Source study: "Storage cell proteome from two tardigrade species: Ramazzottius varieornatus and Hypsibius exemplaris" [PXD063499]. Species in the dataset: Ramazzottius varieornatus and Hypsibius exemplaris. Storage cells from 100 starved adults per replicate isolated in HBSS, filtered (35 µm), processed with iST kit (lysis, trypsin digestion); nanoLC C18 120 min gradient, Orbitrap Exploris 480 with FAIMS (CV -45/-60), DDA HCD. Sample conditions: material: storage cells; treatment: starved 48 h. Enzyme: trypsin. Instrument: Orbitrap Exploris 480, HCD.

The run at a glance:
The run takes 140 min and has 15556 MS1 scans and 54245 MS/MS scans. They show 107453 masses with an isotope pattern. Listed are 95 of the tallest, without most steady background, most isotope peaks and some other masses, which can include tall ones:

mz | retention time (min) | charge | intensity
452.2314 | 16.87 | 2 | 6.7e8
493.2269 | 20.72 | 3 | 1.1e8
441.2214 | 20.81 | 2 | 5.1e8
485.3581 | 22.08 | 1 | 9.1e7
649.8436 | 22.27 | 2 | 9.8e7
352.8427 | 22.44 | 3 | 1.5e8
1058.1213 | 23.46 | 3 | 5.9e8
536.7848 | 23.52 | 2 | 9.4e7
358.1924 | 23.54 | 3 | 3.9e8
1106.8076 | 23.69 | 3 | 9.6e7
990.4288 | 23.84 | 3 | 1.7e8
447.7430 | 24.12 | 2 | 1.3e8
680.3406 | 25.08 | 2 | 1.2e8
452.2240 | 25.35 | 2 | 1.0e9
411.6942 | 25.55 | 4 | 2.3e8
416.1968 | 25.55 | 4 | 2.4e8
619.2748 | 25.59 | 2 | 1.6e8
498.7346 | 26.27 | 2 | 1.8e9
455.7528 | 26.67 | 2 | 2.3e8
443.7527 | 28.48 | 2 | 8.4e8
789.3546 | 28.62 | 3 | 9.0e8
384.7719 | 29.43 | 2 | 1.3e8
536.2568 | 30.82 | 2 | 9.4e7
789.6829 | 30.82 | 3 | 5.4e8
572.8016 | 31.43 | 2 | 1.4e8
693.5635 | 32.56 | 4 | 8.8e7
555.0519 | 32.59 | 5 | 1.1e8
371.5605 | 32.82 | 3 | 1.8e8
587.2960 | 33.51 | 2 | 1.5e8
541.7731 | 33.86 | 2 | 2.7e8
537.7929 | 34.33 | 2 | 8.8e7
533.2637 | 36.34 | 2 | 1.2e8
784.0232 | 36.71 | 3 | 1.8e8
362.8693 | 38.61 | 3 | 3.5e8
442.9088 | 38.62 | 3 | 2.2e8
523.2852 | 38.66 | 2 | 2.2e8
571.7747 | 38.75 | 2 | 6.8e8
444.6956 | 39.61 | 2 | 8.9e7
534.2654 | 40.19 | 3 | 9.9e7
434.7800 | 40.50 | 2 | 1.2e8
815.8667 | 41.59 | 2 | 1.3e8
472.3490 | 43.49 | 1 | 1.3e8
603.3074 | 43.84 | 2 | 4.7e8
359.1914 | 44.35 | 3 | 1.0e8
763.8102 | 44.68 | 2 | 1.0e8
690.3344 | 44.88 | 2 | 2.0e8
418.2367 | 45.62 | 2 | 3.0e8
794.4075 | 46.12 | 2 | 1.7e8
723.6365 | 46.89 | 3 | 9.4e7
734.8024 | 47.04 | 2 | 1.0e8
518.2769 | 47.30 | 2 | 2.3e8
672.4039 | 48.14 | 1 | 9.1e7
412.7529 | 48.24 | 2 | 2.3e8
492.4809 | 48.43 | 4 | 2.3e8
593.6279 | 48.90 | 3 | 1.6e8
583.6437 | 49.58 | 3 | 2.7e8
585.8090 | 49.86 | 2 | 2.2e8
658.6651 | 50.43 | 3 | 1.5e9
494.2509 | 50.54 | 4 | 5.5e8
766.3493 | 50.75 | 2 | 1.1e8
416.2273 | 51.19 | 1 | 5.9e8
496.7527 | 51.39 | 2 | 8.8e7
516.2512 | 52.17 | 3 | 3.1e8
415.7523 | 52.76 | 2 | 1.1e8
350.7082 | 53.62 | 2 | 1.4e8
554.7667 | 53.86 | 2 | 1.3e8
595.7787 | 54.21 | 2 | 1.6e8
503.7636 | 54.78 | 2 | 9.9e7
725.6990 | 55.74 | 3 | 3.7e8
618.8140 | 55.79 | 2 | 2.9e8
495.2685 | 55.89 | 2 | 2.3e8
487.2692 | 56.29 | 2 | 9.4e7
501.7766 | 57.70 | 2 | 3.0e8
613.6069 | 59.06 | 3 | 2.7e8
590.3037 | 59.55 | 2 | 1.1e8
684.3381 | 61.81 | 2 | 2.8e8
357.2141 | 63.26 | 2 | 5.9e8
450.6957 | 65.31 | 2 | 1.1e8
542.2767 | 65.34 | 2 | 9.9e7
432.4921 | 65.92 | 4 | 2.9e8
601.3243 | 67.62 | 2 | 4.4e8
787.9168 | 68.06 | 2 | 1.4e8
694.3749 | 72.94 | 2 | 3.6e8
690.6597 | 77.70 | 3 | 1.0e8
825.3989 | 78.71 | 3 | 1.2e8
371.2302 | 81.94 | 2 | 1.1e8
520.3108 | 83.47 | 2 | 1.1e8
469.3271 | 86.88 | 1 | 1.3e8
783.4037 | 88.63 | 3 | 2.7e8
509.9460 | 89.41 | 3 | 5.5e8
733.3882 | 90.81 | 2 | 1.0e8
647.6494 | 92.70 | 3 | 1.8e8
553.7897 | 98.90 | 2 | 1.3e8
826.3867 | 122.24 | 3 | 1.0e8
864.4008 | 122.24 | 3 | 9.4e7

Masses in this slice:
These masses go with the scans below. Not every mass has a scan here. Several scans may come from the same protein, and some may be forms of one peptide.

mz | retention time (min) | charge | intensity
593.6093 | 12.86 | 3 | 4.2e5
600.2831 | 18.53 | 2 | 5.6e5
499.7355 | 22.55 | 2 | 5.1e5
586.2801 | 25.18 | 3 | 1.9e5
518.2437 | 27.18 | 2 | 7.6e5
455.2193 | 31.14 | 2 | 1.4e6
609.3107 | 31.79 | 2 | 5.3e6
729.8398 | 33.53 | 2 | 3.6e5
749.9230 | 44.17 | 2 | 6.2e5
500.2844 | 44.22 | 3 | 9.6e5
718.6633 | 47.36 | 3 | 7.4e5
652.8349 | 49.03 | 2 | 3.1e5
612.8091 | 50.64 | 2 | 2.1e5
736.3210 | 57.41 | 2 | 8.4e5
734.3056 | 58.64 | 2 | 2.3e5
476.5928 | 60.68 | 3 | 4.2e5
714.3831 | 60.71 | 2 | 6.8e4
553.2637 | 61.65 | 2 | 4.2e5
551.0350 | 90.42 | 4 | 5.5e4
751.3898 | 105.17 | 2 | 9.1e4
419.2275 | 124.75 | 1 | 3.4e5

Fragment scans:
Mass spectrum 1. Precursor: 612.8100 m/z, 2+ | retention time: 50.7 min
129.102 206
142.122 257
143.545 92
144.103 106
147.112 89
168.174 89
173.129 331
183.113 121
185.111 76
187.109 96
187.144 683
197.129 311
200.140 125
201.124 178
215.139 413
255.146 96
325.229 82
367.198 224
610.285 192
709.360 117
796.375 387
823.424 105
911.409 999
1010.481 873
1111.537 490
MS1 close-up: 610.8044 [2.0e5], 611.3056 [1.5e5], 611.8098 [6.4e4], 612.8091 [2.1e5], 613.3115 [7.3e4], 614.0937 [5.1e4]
Putative IDs:
1. ITVDSVNEGYK [0.99]
Protein: Uncharacterized protein (RvY_01125-1, A0A1D1UIS8)
Peak assignments:
129.102 206 y1-H2O
142.122 257 ?
143.545 92 ?
144.103 106 ?
147.112 89 y1
168.174 89 ?
173.129 331 int. TV-CO
183.113 121 int. TV-H2O
185.111 76 ?
187.109 96 int. SV
187.144 683 a2
197.129 311 b2-H2O
200.140 125 ?
201.124 178 int. TV
215.139 413 b2
255.146 96 ?
325.229 82 ?
367.198 224 y3
610.285 192 y5
709.360 117 y6
796.375 387 y7
823.424 105 ?
911.409 999 y8
1010.481 873 y9
1111.537 490 y10

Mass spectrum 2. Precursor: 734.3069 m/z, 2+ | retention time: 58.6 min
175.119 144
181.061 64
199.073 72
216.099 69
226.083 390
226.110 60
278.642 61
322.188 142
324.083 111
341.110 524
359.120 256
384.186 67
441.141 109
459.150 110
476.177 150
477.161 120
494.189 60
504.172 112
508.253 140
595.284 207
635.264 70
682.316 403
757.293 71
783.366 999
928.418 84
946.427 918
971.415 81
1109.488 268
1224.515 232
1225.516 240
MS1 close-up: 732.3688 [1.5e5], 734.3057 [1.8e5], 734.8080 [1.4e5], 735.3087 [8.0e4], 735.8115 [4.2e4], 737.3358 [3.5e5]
Putative IDs:
1. ENDYYTSSGEFR [0.99]
Protein: Dolichyl-diphosphooligosaccharide--protein glycosyltransferase subunit STT3A (RvY_14010-1, A0A1D1VX69)
Peak assignments:
175.119 144 y1
181.061 64 ?
199.073 72 ?
216.099 69 a2
226.083 390 b2-H2O
226.110 60 ?
278.642 61 ?
322.188 142 y2
324.083 111 ?
341.110 524 b3-H2O
359.120 256 b3
384.186 67 ?
441.141 109 ?
459.150 110 ?
476.177 150 ?
477.161 120 ?
494.189 60 ?
504.172 112 b4-H2O
508.253 140 y4
595.284 207 y5
635.264 70 ?
682.316 403 y6
757.293 71 ?
783.366 999 y7
928.418 84 y8-H2O
946.427 918 y8
971.415 81 ?
1109.488 268 y9
1224.515 232 y10
1225.516 240 y10 13C

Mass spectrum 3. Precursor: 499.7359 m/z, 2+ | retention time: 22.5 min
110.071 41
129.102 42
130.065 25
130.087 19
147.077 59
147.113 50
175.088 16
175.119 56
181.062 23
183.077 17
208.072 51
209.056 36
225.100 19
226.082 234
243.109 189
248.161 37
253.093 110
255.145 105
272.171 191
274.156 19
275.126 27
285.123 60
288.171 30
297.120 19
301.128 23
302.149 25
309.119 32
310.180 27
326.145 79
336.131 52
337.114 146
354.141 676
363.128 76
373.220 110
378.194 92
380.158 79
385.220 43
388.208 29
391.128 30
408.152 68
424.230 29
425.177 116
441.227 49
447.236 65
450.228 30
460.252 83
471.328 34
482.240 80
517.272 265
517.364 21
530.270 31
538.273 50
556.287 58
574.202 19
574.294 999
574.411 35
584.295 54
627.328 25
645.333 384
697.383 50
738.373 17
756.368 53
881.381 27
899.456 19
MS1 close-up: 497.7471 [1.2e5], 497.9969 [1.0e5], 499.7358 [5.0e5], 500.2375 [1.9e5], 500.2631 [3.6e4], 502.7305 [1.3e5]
Putative IDs:
1. [Gln->pyro-Glu]-QNQAGGSTPR [0.99]
Protein: Tardigrade-unique protein with predicted mitochondria targeting peptide 2 (ATPM2, A0A0E4AW71)
Peak assignments:
110.071 41 ?
129.102 42 ?
130.065 25 ?
130.087 19 ?
147.077 59 ?
147.113 50 ?
175.088 16 ?
175.119 56 y1
181.062 23 ?
183.077 17 ?
208.072 51 b2-H2O
209.056 36 b2-NH3
225.100 19 ?
226.082 234 b2
243.109 189 int. NQ
248.161 37 ?
253.093 110 ?
255.145 105 y2-NH3
272.171 191 y2
274.156 19 ?
275.126 27 ?
285.123 60 ?
288.171 30 ?
297.120 19 ?
301.128 23 ?
302.149 25 ?
309.119 32 ?
310.180 27 ?
326.145 79 a3
336.131 52 b3-H2O
337.114 146 b3-NH3
354.141 676 b3
363.128 76 ?
373.220 110 y3
378.194 92 y8-H2O^2+
380.158 79 ?
385.220 43 ?
388.208 29 ?
391.128 30 ?
408.152 68 b4-NH3
424.230 29 ?
425.177 116 b4
441.227 49 ?
447.236 65 ?
450.228 30 ?
460.252 83 y4
471.328 34 ?
482.240 80 ?
517.272 265 y5
517.364 21 ?
530.270 31 ?
538.273 50 ?
556.287 58 y6-H2O
574.202 19 ?
574.294 999 y6
574.411 35 ?
584.295 54 ?
627.328 25 ?
645.333 384 y7
697.383 50 ?
738.373 17 ?
756.368 53 y8-NH3
881.381 27 ?
899.456 19 ?

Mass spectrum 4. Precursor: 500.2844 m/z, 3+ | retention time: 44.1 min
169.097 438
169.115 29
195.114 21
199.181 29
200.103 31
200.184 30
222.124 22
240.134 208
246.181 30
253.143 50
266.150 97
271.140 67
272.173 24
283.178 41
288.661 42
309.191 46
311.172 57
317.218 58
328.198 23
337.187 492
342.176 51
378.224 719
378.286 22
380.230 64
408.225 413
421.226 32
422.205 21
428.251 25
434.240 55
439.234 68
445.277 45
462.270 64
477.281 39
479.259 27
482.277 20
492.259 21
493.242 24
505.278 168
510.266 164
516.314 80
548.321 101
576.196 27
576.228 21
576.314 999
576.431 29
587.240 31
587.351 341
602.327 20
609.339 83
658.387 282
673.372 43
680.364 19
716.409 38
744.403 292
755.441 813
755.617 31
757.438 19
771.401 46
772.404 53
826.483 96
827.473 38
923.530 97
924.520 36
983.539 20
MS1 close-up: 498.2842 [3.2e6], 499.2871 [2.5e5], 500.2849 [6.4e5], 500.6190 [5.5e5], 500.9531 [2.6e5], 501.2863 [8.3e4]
Putative IDs:
1. APAPAPAPAPAAAQAVK [0.95]
Protein: Large ribosomal subunit protein eL22 (RvY_03409-1, A0A1D1UY72)
Peak assignments:
169.097 438 b2
169.115 29 ?
195.114 21 ?
199.181 29 ?
200.103 31 int. AQ
200.184 30 ?
222.124 22 b3-H2O
240.134 208 b3
246.181 30 y2
253.143 50 ?
266.150 97 int. PAP
271.140 67 int. AAQ
272.173 24 ?
283.178 41 ?
288.661 42 ?
309.191 46 a4
311.172 57 int. APAA
317.218 58 y3
328.198 23 ?
337.187 492 b4
342.176 51 int. AAAQ
378.224 719 y8^2+
378.286 22 ?
380.230 64 a5
408.225 413 b5
421.226 32 ?
422.205 21 ?
428.251 25 y4-NH3
434.240 55 int. PAPAP
439.234 68 ?
445.277 45 y4
462.270 64 y10^2+
477.281 39 a6
479.259 27 int. PAPAAA
482.277 20 ?
492.259 21 ?
493.242 24 ?
505.278 168 b6
510.266 164 int. PAAAQA
516.314 80 y5
548.321 101 a7
576.196 27 ?
576.228 21 ?
576.314 999 b7
576.431 29 ?
587.240 31 ?
587.351 341 y6
602.327 20 ?
609.339 83 ?
658.387 282 y7
673.372 43 b8
680.364 19 ?
716.409 38 a9
744.403 292 b9
755.441 813 y8
755.617 31 ?
757.438 19 ?
771.401 46 ?
772.404 53 ?
826.483 96 y9
827.473 38 ?
923.530 97 y10
924.520 36 ?
983.539 20 b12

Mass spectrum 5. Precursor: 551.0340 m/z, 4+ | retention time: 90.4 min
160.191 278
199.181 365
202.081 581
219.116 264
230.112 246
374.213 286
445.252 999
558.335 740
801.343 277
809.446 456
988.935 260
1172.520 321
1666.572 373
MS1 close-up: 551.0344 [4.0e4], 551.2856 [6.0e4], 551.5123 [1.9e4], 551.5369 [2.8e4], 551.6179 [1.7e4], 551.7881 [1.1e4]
Putative IDs:
1. SNIEDDRITQLETQLAQAR [0.60]
Protein: Tropomyosin (RvY_05755, A0A1D1UW61), if the peptide is right
Peak assignments:
160.191 278 ?
199.181 365 ?
202.081 581 b2
219.116 264 ?
230.112 246 int. TQ
374.213 286 y3
445.252 999 y4
558.335 740 y5
801.343 277 ?
809.446 456 ?
988.935 260 ?
1172.520 321 ?
1666.572 373 ?

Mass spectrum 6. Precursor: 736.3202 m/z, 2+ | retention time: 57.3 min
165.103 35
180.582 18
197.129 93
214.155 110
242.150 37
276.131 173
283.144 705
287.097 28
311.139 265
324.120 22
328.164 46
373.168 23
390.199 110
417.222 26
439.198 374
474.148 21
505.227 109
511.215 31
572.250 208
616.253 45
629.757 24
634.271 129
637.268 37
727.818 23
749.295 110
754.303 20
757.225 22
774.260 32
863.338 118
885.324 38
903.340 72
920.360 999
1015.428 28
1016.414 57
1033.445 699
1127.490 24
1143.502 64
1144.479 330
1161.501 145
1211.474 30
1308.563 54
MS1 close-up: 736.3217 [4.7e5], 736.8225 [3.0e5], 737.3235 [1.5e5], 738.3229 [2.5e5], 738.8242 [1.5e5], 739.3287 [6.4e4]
Putative IDs:
1. YFQIGNDEDNEK [0.99]
Protein: Large ribosomal subunit protein eL22 (RvY_03409-1, A0A1D1UY72)
Peak assignments:
165.103 35 ?
180.582 18 ?
197.129 93 ?
214.155 110 int. QI-CO
242.150 37 int. QI
276.131 173 ?
283.144 705 a2
287.097 28 int. GND
311.139 265 b2
324.120 22 ?
328.164 46 ?
373.168 23 y3-NH3
390.199 110 y3
417.222 26 ?
439.198 374 b3
474.148 21 int. NDED
505.227 109 y4
511.215 31 ?
572.250 208 y10-H2O^2+
616.253 45 y5-H2O
629.757 24 ?
634.271 129 y5
637.268 37 ?
727.818 23 ?
749.295 110 y6
754.303 20 ?
757.225 22 ?
774.260 32 ?
863.338 118 y7
885.324 38 ?
903.340 72 y8-NH3
920.360 999 y8
1015.428 28 y9-H2O
1016.414 57 y9-NH3
1033.445 699 y9
1127.490 24 ?
1143.502 64 y10-H2O
1144.479 330 y10-NH3
1161.501 145 y10
1211.474 30 ?
1308.563 54 y11

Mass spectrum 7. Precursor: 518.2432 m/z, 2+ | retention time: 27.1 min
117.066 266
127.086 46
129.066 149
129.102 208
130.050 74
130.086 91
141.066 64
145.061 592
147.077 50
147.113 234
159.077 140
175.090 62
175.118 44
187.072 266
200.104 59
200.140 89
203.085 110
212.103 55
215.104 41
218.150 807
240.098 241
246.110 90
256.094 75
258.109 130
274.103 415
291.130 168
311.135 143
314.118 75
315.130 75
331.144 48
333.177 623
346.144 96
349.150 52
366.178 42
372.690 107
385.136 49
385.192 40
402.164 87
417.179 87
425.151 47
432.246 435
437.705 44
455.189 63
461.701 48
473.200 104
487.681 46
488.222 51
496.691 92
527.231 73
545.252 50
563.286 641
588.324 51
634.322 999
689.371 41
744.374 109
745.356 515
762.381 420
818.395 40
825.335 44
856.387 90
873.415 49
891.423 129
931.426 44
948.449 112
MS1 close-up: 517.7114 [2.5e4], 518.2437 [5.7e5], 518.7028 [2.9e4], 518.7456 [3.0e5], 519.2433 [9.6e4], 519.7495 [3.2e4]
Putative IDs:
1. SGEQAMVDAK [0.99]
Protein: Tardigrade-unique protein with predicted mitochondria targeting peptide 2 (ATPM2, A0A0E4AW71)
Peak assignments:
117.066 266 a2
127.086 46 ?
129.066 149 ?
129.102 208 y1-H2O
130.050 74 ?
130.086 91 y1-NH3
141.066 64 ?
145.061 592 b2
147.077 50 ?
147.113 234 y1
159.077 140 int. GE-CO
175.090 62 int. AM-CO
175.118 44 ?
187.072 266 int. GE
200.104 59 int. QA
200.140 89 y2-H2O
203.085 110 int. AM
212.103 55 ?
215.104 41 int. VD
218.150 807 y2
240.098 241 int. EQ-H2O
246.110 90 a3
256.094 75 b3-H2O
258.109 130 int. EQ
274.103 415 b3
291.130 168 ?
311.135 143 ?
314.118 75 ?
315.130 75 int. GEQ
331.144 48 int. QAM
333.177 623 y3
346.144 96 int. MVD
349.150 52 ?
366.178 42 ?
372.690 107 y7-H2O^2+
385.136 49 b4-NH3
385.192 40 ?
402.164 87 b4
417.179 87 int. AMVD
425.151 47 ?
432.246 435 y4
437.705 44 y8-NH3^2+
455.189 63 b5-H2O
461.701 48 ?
473.200 104 b5
487.681 46 ?
488.222 51 ?
496.691 92 ?
527.231 73 ?
545.252 50 ?
563.286 641 y5
588.324 51 ?
634.322 999 y6
689.371 41 ?
744.374 109 y7-H2O
745.356 515 y7-NH3
762.381 420 y7
818.395 40 ?
825.335 44 ?
856.387 90 ?
873.415 49 y8-H2O
891.423 129 y8
931.426 44 y9-NH3
948.449 112 y9

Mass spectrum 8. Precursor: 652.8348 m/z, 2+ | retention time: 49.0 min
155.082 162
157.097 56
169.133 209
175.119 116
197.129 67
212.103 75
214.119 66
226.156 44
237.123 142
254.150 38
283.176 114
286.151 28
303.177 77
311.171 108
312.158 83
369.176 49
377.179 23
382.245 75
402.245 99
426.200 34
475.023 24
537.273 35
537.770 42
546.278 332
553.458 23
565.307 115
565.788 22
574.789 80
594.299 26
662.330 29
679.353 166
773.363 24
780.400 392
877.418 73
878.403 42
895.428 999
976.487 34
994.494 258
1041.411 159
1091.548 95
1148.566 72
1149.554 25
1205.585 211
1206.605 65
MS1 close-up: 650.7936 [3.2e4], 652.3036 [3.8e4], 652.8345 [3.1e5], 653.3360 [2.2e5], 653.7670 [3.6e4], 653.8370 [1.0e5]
Putative IDs:
1. VGGPVDTNYVQR [0.99]
Protein: NADH dehydrogenase [ubiquinone] 1 beta subcomplex subunit 11, mitochondrial (RvY_12827-1, A0A1D1VKU0)
Peak assignments:
155.082 162 int. GP
157.097 56 b2
169.133 209 int. PV-CO
175.119 116 y1
197.129 67 int. PV
212.103 75 int. GGP
214.119 66 b3
226.156 44 ?
237.123 142 ?
254.150 38 int. GPV
283.176 114 a4
286.151 28 y2-NH3
303.177 77 y2
311.171 108 b4
312.158 83 int. PVD
369.176 49 int. GPVD
377.179 23 int. NYV
382.245 75 ?
402.245 99 y3
426.200 34 ?
475.023 24 ?
537.273 35 y9-H2O^2+
537.770 42 y9-NH3^2+
546.278 332 y9^2+
553.458 23 ?
565.307 115 y4
565.788 22 y10-H2O^2+
574.789 80 y10^2+
594.299 26 y11-H2O^2+
662.330 29 y5-NH3
679.353 166 y5
773.363 24 ?
780.400 392 y6
877.418 73 y7-H2O
878.403 42 y7-NH3
895.428 999 y7
976.487 34 y8-H2O
994.494 258 y8
1041.411 159 ?
1091.548 95 y9
1148.566 72 y10
1149.554 25 ?
1205.585 211 y11
1206.605 65 ?

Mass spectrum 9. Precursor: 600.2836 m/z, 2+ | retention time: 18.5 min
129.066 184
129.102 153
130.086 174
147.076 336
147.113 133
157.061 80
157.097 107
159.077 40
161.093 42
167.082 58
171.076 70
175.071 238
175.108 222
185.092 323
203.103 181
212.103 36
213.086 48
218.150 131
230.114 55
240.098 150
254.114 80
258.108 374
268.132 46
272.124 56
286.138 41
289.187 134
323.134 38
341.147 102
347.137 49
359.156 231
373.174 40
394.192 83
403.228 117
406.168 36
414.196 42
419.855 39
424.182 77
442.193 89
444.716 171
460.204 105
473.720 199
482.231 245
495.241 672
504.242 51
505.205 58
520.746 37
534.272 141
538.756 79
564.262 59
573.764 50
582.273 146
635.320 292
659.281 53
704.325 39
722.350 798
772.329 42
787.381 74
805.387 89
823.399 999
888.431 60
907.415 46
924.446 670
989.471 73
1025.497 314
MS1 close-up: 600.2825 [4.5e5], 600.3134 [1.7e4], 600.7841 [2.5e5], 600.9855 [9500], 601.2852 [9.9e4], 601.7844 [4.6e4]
Putative IDs:
1. SSTTTSTMNAAK [0.99]
Protein: Tardigrade-unique protein with predicted mitochondria targeting peptide 2 (ATPM2, A0A0E4AW71)
Peak assignments:
129.066 184 ?
129.102 153 y1-H2O
130.086 174 y1-NH3
147.076 336 a2
147.113 133 y1
157.061 80 b2-H2O
157.097 107 ?
159.077 40 ?
161.093 42 ?
167.082 58 ?
171.076 70 ?
175.071 238 b2
175.108 222 int. TT-CO
185.092 323 int. TT-H2O
203.103 181 int. TT
212.103 36 ?
213.086 48 ?
218.150 131 y2
230.114 55 ?
240.098 150 ?
254.114 80 ?
258.108 374 b3-H2O
268.132 46 ?
272.124 56 ?
286.138 41 ?
289.187 134 y3
323.134 38 ?
341.147 102 ?
347.137 49 int. TMN
359.156 231 b4-H2O
373.174 40 ?
394.192 83 ?
403.228 117 y4
406.168 36 ?
414.196 42 ?
419.855 39 ?
424.182 77 ?
442.193 89 ?
444.716 171 ?
460.204 105 b5-H2O
473.720 199 ?
482.231 245 ?
495.241 672 ?
504.242 51 y10-H2O^2+
505.205 58 ?
520.746 37 ?
534.272 141 y5
538.756 79 ?
564.262 59 ?
573.764 50 ?
582.273 146 ?
635.320 292 y6
659.281 53 ?
704.325 39 ?
722.350 798 y7
772.329 42 ?
787.381 74 ?
805.387 89 y8-H2O
823.399 999 y8
888.431 60 ?
907.415 46 y9-NH3
924.446 670 y9
989.471 73 ?
1025.497 314 y10

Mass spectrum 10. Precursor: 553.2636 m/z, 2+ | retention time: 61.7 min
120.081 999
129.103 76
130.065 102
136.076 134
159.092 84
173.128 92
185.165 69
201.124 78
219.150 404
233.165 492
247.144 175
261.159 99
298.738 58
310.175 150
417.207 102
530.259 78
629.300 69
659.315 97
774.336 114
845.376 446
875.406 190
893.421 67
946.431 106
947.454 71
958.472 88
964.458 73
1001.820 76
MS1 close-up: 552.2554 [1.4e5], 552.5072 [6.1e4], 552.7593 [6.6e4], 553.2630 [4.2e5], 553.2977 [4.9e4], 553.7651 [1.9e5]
Putative IDs:
1. FLADEGYYK [0.90]
Protein: Dolichyl-diphosphooligosaccharide--protein glycosyltransferase subunit STT3A (RvY_14010-1, A0A1D1VX69)
Peak assignments:
120.081 999 Imm-F
129.103 76 y1-H2O
130.065 102 ?
136.076 134 Imm-Y
159.092 84 ?
173.128 92 ?
185.165 69 ?
201.124 78 ?
219.150 404 ?
233.165 492 a2
247.144 175 ?
261.159 99 b2
298.738 58 ?
310.175 150 y2
417.207 102 ?
530.259 78 y4
629.300 69 ?
659.315 97 y5
774.336 114 y6
845.376 446 y7
875.406 190 ?
893.421 67 ?
946.431 106 ?
947.454 71 ?
958.472 88 ?
964.458 73 ?
1001.820 76 ?

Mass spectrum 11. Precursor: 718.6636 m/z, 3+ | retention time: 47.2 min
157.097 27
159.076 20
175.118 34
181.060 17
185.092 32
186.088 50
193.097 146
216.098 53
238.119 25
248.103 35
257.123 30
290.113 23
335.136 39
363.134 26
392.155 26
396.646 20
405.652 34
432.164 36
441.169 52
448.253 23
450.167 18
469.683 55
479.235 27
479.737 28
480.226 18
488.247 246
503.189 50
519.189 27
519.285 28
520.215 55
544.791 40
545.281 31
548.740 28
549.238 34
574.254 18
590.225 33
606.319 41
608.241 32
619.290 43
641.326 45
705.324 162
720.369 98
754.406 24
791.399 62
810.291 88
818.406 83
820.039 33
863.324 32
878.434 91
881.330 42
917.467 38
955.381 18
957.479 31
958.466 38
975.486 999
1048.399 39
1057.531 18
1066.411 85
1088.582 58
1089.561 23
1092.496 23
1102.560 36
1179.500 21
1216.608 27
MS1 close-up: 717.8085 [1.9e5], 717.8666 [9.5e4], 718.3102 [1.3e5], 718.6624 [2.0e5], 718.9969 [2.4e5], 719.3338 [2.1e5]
Putative IDs:
1. SQM[Oxidation]SSASDAGQLPSANSASSVR [0.99]
Protein: Uncharacterized protein (RvY_01125-1, A0A1D1UIS8)
Peak assignments:
157.097 27 int. PS-CO
159.076 20 int. SA
175.118 34 y1
181.060 17 ?
185.092 32 int. PS
186.088 50 int. GQ
193.097 146 ?
216.098 53 b2
238.119 25 ?
248.103 35 ?
257.123 30 int. AGQ
290.113 23 ?
335.136 39 a3
363.134 26 b3
392.155 26 ?
396.646 20 ?
405.652 34 ?
432.164 36 ?
441.169 52 ?
448.253 23 y4
450.167 18 b4
469.683 55 ?
479.235 27 y10-H2O^2+
479.737 28 y10-NH3^2+
480.226 18 ?
488.247 246 y10^2+
503.189 50 ?
519.189 27 b5-H2O
519.285 28 y5
520.215 55 ?
544.791 40 y11^2+
545.281 31 ?
548.740 28 ?
549.238 34 ?
574.254 18 ?
590.225 33 b6-H2O
606.319 41 y6
608.241 32 b6
619.290 43 ?
641.326 45 ?
705.324 162 ?
720.369 98 y7
754.406 24 ?
791.399 62 y8
810.291 88 b8
818.406 83 ?
820.039 33 ?
863.324 32 b9-H2O
878.434 91 y9
881.330 42 b9
917.467 38 ?
955.381 18 ?
957.479 31 y10-H2O
958.466 38 y10-NH3
975.486 999 y10
1048.399 39 b11-H2O
1057.531 18 ?
1066.411 85 b11
1088.582 58 y11
1089.561 23 ?
1092.496 23 ?
1102.560 36 ?
1179.500 21 b12
1216.608 27 y12

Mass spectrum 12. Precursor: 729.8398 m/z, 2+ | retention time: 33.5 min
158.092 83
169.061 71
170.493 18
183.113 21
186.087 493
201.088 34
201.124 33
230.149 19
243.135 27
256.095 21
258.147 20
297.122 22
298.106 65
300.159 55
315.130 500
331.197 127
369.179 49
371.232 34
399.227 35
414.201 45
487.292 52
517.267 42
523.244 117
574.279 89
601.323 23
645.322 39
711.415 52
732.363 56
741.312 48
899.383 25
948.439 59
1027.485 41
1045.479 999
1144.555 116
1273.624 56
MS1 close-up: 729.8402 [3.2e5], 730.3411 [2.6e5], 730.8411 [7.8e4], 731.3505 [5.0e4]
Putative IDs:
1. NAEVPSESAGPDSAK [0.99]
Protein: Dolichyl-diphosphooligosaccharide--protein glycosyltransferase subunit STT3A (RvY_14010-1, A0A1D1VX69)
Peak assignments:
158.092 83 a2
169.061 71 b2-NH3
170.493 18 ?
183.113 21 ?
186.087 493 b2
201.088 34 int. AE
201.124 33 y2-NH3
230.149 19 ?
243.135 27 ?
256.095 21 ?
258.147 20 ?
297.122 22 b3-H2O
298.106 65 b3-NH3
300.159 55 int. AEV
315.130 500 b3
331.197 127 ?
369.179 49 ?
371.232 34 ?
399.227 35 ?
414.201 45 b4
487.292 52 ?
517.267 42 y5
523.244 117 y11^2+
574.279 89 y6
601.323 23 ?
645.322 39 y7
711.415 52 ?
732.363 56 y8
741.312 48 ?
899.383 25 ?
948.439 59 y10
1027.485 41 y11-H2O
1045.479 999 y11
1144.555 116 y12
1273.624 56 ?

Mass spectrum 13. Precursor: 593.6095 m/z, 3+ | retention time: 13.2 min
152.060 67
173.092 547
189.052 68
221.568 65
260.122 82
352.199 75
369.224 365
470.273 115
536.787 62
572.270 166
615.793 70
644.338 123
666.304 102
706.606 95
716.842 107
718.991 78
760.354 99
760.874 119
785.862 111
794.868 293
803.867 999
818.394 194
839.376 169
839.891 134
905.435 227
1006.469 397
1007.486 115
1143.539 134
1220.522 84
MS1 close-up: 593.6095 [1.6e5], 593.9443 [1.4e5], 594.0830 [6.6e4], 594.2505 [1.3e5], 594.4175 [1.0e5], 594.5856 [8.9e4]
Putative IDs:
1. TASSTTSHTSSSSSTPPR [0.99]
Protein: Tardigrade-unique protein with predicted mitochondria targeting peptide 2 (ATPM2, A0A0E4AW71)
Peak assignments:
152.060 67 ?
173.092 547 b2
189.052 68 ?
221.568 65 ?
260.122 82 b3
352.199 75 y3-NH3
369.224 365 y3
470.273 115 y4
536.787 62 ?
572.270 166 y11^2+
615.793 70 y12^2+
644.338 123 y6
666.304 102 y13^2+
706.606 95 ?
716.842 107 y14^2+
718.991 78 ?
760.354 99 y15^2+
760.874 119 ?
785.862 111 ?
794.868 293 y16-H2O^2+
803.867 999 y16^2+
818.394 194 y8
839.376 169 y17^2+
839.891 134 ?
905.435 227 y9
1006.469 397 y10
1007.486 115 ?
1143.539 134 y11
1220.522 84 ?

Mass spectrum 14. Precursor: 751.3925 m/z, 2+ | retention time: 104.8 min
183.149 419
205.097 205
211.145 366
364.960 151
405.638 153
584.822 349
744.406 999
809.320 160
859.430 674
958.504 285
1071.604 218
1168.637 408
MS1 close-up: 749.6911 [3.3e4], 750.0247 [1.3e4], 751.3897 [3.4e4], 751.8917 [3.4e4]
Putative IDs:
1. FGEPLVDPDFIPR [0.90]
Protein: NADH dehydrogenase [ubiquinone] 1 beta subcomplex subunit 11, mitochondrial (RvY_12827-1, A0A1D1VKU0)
Peak assignments:
183.149 419 int. PL-CO
205.097 205 b2
211.145 366 int. PL
364.960 151 ?
405.638 153 ?
584.822 349 y10^2+
744.406 999 y6
809.320 160 ?
859.430 674 y7
958.504 285 y8
1071.604 218 ?
1168.637 408 y10

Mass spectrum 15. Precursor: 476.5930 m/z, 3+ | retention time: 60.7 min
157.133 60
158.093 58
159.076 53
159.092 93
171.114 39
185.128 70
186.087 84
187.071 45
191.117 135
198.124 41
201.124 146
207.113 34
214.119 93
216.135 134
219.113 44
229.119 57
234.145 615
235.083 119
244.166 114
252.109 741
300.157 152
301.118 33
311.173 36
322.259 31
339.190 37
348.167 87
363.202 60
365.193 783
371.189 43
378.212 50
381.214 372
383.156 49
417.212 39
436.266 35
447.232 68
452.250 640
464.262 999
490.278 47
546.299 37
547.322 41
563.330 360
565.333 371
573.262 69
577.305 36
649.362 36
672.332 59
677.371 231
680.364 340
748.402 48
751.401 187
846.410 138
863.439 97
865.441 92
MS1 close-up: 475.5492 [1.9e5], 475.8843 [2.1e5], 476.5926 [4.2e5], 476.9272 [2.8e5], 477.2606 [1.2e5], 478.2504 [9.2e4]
Putative IDs:
1. NHIVVNADIAFSK [0.99]
Protein: Large ribosomal subunit protein eL22 (RvY_03409-1, A0A1D1UY72)
Peak assignments:
157.133 60 int. IA-CO
158.093 58 int. NA-CO
159.076 53 int. AD-CO
159.092 93 ?
171.114 39 ?
185.128 70 int. IA
186.087 84 int. NA
187.071 45 int. AD
191.117 135 int. AF-CO
198.124 41 ?
201.124 146 int. DI-CO
207.113 34 ?
214.119 93 int. VN
216.135 134 y2-H2O
219.113 44 int. AF
229.119 57 int. DI
234.145 615 y2
235.083 119 b2-NH3
244.166 114 ?
252.109 741 b2
300.157 152 int. ADI
301.118 33 ?
311.173 36 ?
322.259 31 ?
339.190 37 b6^2+
348.167 87 b3-NH3
363.202 60 y3-H2O
365.193 783 b3
371.189 43 ?
378.212 50 ?
381.214 372 y3
383.156 49 ?
417.212 39 ?
436.266 35 a4
447.232 68 b4-NH3
452.250 640 y4
464.262 999 b4
490.278 47 ?
546.299 37 b5-NH3
547.322 41 y5-H2O
563.330 360 b5
565.333 371 y5
573.262 69 ?
577.305 36 ?
649.362 36 ?
672.332 59 ?
677.371 231 b6
680.364 340 y6
748.402 48 b7
751.401 187 y7
846.410 138 b8-NH3
863.439 97 b8
865.441 92 y8

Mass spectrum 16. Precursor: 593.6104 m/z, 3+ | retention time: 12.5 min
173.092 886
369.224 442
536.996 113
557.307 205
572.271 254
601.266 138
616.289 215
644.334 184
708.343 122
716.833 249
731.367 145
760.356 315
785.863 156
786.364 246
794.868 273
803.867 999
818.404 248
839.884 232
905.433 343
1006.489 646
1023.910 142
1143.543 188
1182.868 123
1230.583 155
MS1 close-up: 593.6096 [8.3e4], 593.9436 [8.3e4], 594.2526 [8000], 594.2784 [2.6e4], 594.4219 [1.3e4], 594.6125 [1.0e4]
The same precursor as scan 13. Shared peaks include scan 13's y8, y9, y10, y11, y11^2+, y14^2+, y15^2+ and y16^2+.
Putative IDs:
1. TASSTTSHTSSSSSTPPR [0.99]
Protein: Tardigrade-unique protein with predicted mitochondria targeting peptide 2 (ATPM2, A0A0E4AW71)
Peak assignments:
173.092 886 b2
369.224 442 y3
536.996 113 ?
557.307 205 y5
572.271 254 y11^2+
601.266 138 ?
616.289 215 ?
644.334 184 y6
708.343 122 ?
716.833 249 y14^2+
731.367 145 y7
760.356 315 y15^2+
785.863 156 ?
786.364 246 ?
794.868 273 y16-H2O^2+
803.867 999 y16^2+
818.404 248 y8
839.884 232 ?
905.433 343 y9
1006.489 646 y10
1023.910 142 ?
1143.543 188 y11
1182.868 123 ?
1230.583 155 y12

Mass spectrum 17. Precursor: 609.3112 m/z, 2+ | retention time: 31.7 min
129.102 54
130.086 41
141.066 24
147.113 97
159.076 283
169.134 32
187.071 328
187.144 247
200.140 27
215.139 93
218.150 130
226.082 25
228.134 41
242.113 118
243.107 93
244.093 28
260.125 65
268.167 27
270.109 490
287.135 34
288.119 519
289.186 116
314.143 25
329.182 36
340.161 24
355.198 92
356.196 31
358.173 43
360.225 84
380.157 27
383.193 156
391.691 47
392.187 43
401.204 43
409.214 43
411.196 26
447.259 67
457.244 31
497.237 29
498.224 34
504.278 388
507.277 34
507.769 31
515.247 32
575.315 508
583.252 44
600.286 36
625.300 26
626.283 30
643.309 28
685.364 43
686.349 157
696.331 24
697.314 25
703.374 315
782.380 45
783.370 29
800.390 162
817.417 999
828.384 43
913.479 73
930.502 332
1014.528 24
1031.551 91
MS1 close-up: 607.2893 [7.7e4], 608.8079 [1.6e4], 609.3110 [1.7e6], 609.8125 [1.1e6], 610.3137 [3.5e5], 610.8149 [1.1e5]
Putative IDs:
1. DATLNQAGSAAAK [0.99]
Protein: Large ribosomal subunit protein eL22 (RvY_03409-1, A0A1D1UY72)
Peak assignments:
129.102 54 y1-H2O
130.086 41 y1-NH3
141.066 24 ?
147.113 97 y1
159.076 283 a2
169.134 32 ?
187.071 328 b2
187.144 247 int. TL-CO
200.140 27 y2-H2O
215.139 93 int. TL
218.150 130 y2
226.082 25 ?
228.134 41 int. LN
242.113 118 ?
243.107 93 int. NQ
244.093 28 ?
260.125 65 a3
268.167 27 ?
270.109 490 b3-H2O
287.135 34 int. AGSA
288.119 519 b3
289.186 116 y3
314.143 25 ?
329.182 36 int. TLN
340.161 24 ?
355.198 92 ?
356.196 31 int. LNQ
358.173 43 ?
360.225 84 y4
380.157 27 ?
383.193 156 b4-H2O
391.691 47 ?
392.187 43 ?
401.204 43 b4
409.214 43 y9^2+
411.196 26 ?
447.259 67 y5
457.244 31 y10-NH3^2+
497.237 29 b5-H2O
498.224 34 b5-NH3
504.278 388 y6
507.277 34 y11-H2O^2+
507.769 31 y11-NH3^2+
515.247 32 b5
575.315 508 y7
583.252 44 ?
600.286 36 ?
625.300 26 b6-H2O
626.283 30 b6-NH3
643.309 28 b6
685.364 43 y8-H2O
686.349 157 y8-NH3
696.331 24 b7-H2O
697.314 25 b7-NH3
703.374 315 y8
782.380 45 ?
783.370 29 ?
800.390 162 y9-NH3
817.417 999 y9
828.384 43 ?
913.479 73 y10-NH3
930.502 332 y10
1014.528 24 y11-NH3
1031.551 91 y11

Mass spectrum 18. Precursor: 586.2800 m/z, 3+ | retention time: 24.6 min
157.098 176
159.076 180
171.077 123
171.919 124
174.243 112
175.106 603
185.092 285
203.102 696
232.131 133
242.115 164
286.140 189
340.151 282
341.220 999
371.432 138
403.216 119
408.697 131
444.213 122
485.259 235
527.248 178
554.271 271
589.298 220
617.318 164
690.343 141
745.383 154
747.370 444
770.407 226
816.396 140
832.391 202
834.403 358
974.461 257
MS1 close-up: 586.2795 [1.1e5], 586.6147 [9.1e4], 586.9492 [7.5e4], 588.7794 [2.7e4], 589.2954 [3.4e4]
Putative IDs:
1. TTTTTGTTGTSGTTM[Oxidation]PPK [0.90]
Protein: Tardigrade-unique protein with predicted mitochondria targeting peptide 2 (ATPM2, A0A0E4AW71)
Peak assignments:
157.098 176 ?
159.076 180 int. TG
171.077 123 ?
171.919 124 ?
174.243 112 ?
175.106 603 a2
185.092 285 b2-H2O
203.102 696 b2
232.131 133 ?
242.115 164 ?
286.140 189 b3-H2O
340.151 282 ?
341.220 999 y3
371.432 138 ?
403.216 119 ?
408.697 131 y8-H2O^2+
444.213 122 ?
485.259 235 ?
527.248 178 ?
554.271 271 ?
589.298 220 y5
617.318 164 ?
690.343 141 y6
745.383 154 ?
747.370 444 y7
770.407 226 y8-CH4SO
816.396 140 y8-H2O
832.391 202 ?
834.403 358 y8
974.461 257 y10-H2O

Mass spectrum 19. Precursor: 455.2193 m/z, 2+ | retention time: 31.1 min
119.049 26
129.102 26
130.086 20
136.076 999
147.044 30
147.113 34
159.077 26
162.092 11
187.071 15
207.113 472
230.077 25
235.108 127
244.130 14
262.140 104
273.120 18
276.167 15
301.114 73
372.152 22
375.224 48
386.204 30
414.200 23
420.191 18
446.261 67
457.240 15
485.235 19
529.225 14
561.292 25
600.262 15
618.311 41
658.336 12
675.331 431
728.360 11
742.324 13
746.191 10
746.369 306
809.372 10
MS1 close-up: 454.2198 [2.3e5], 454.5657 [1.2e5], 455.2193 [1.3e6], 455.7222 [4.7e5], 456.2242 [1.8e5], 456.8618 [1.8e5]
Putative IDs:
1. YAGGDALDK [0.99]
Protein: Tardigrade-unique protein with predicted mitochondria targeting peptide 2 (ATPM2, A0A0E4AW71)
Peak assignments:
119.049 26 ?
129.102 26 y1-H2O
130.086 20 y1-NH3
136.076 999 Imm-Y
147.044 30 ?
147.113 34 y1
159.077 26 int. DA-CO
162.092 11 ?
187.071 15 int. DA
207.113 472 a2
230.077 25 int. GGD
235.108 127 b2
244.130 14 y2-H2O
262.140 104 y2
273.120 18 ?
276.167 15 ?
301.114 73 int. AGGD
372.152 22 ?
375.224 48 y3
386.204 30 ?
414.200 23 ?
420.191 18 ?
446.261 67 y4
457.240 15 ?
485.235 19 ?
529.225 14 ?
561.292 25 y5
600.262 15 ?
618.311 41 y6
658.336 12 ?
675.331 431 y7
728.360 11 y8-H2O
742.324 13 ?
746.191 10 ?
746.369 306 y8
809.372 10 ?

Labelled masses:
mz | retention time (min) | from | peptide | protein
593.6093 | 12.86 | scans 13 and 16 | TASSTTSHTSSSSSTPPR | ATPM2
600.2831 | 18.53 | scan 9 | SSTTTSTMNAAK | ATPM2
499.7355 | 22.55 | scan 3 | [Gln->pyro-Glu]-QNQAGGSTPR | ATPM2
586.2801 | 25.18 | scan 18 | TTTTTGTTGTSGTTM[Oxidation]PPK | ATPM2
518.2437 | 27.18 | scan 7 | SGEQAMVDAK | ATPM2
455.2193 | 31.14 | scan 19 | YAGGDALDK | ATPM2
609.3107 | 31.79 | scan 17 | DATLNQAGSAAAK | Large ribosomal subunit protein eL22 (A0A1D1UY72)
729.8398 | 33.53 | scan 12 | NAEVPSESAGPDSAK | Dolichyl-diphosphooligosaccharide--protein glycosyltransferase subunit STT3A (A0A1D1VX69)
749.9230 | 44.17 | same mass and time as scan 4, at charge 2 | APAPAPAPAPAAAQAVK | Large ribosomal subunit protein eL22 (A0A1D1UY72)
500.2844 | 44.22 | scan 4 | APAPAPAPAPAAAQAVK | Large ribosomal subunit protein eL22 (A0A1D1UY72)
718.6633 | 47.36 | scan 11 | SQM[Oxidation]SSASDAGQLPSANSASSVR | Uncharacterized protein (A0A1D1UIS8)
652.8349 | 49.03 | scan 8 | VGGPVDTNYVQR | NADH dehydrogenase [ubiquinone] 1 beta subcomplex subunit 11, mitochondrial (A0A1D1VKU0)
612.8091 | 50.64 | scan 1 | ITVDSVNEGYK | Uncharacterized protein (A0A1D1UIS8)
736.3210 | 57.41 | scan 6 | YFQIGNDEDNEK | Large ribosomal subunit protein eL22 (A0A1D1UY72)
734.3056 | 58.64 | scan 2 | ENDYYTSSGEFR | Dolichyl-diphosphooligosaccharide--protein glycosyltransferase subunit STT3A (A0A1D1VX69)
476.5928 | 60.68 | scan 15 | NHIVVNADIAFSK | Large ribosomal subunit protein eL22 (A0A1D1UY72)
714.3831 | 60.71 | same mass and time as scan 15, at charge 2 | NHIVVNADIAFSK | Large ribosomal subunit protein eL22 (A0A1D1UY72)
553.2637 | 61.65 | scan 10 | FLADEGYYK | Dolichyl-diphosphooligosaccharide--protein glycosyltransferase subunit STT3A (A0A1D1VX69)
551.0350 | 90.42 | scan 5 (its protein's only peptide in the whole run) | SNIEDDRITQLETQLAQAR (uncertain) | Tropomyosin (A0A1D1UW61), if the peptide is right (rests on one peptide)
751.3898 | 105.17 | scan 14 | FGEPLVDPDFIPR | NADH dehydrogenase [ubiquinone] 1 beta subcomplex subunit 11, mitochondrial (A0A1D1VKU0)
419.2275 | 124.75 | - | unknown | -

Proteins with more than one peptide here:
- Scans 1 and 11: 2 peptides of Uncharacterized protein (RvY_01125-1, A0A1D1UIS8). These scans cover residues 16-37 and 116-126 of its 325 residues.
- Scans 2, 10 and 12: 3 peptides of Dolichyl-diphosphooligosaccharide--protein glycosyltransferase subunit STT3A (RvY_14010-1, A0A1D1VX69). These scans cover residues 97-105, 470-484 and 657-668 of its 745 residues.
- Scans 3, 7, 9, 13, 16, 18 and 19: 6 peptides of Tardigrade-unique protein with predicted mitochondria targeting peptide 2 (ATPM2, A0A0E4AW71). These scans cover residues 17-26, 39-86, 115-124 and 140-148 of its 187 residues.
- Scans 4, 6, 15 and 17: 4 peptides of Large ribosomal subunit protein eL22 (RvY_03409-1, A0A1D1UY72). These scans cover residues 27-39, 52-68, 213-225 and 259-270 of its 274 residues.
- Scans 8 and 14: 2 peptides of NADH dehydrogenase [ubiquinone] 1 beta subcomplex subunit 11, mitochondrial (RvY_12827-1, A0A1D1VKU0). These scans cover residues 60-71 and 138-150 of its 168 residues.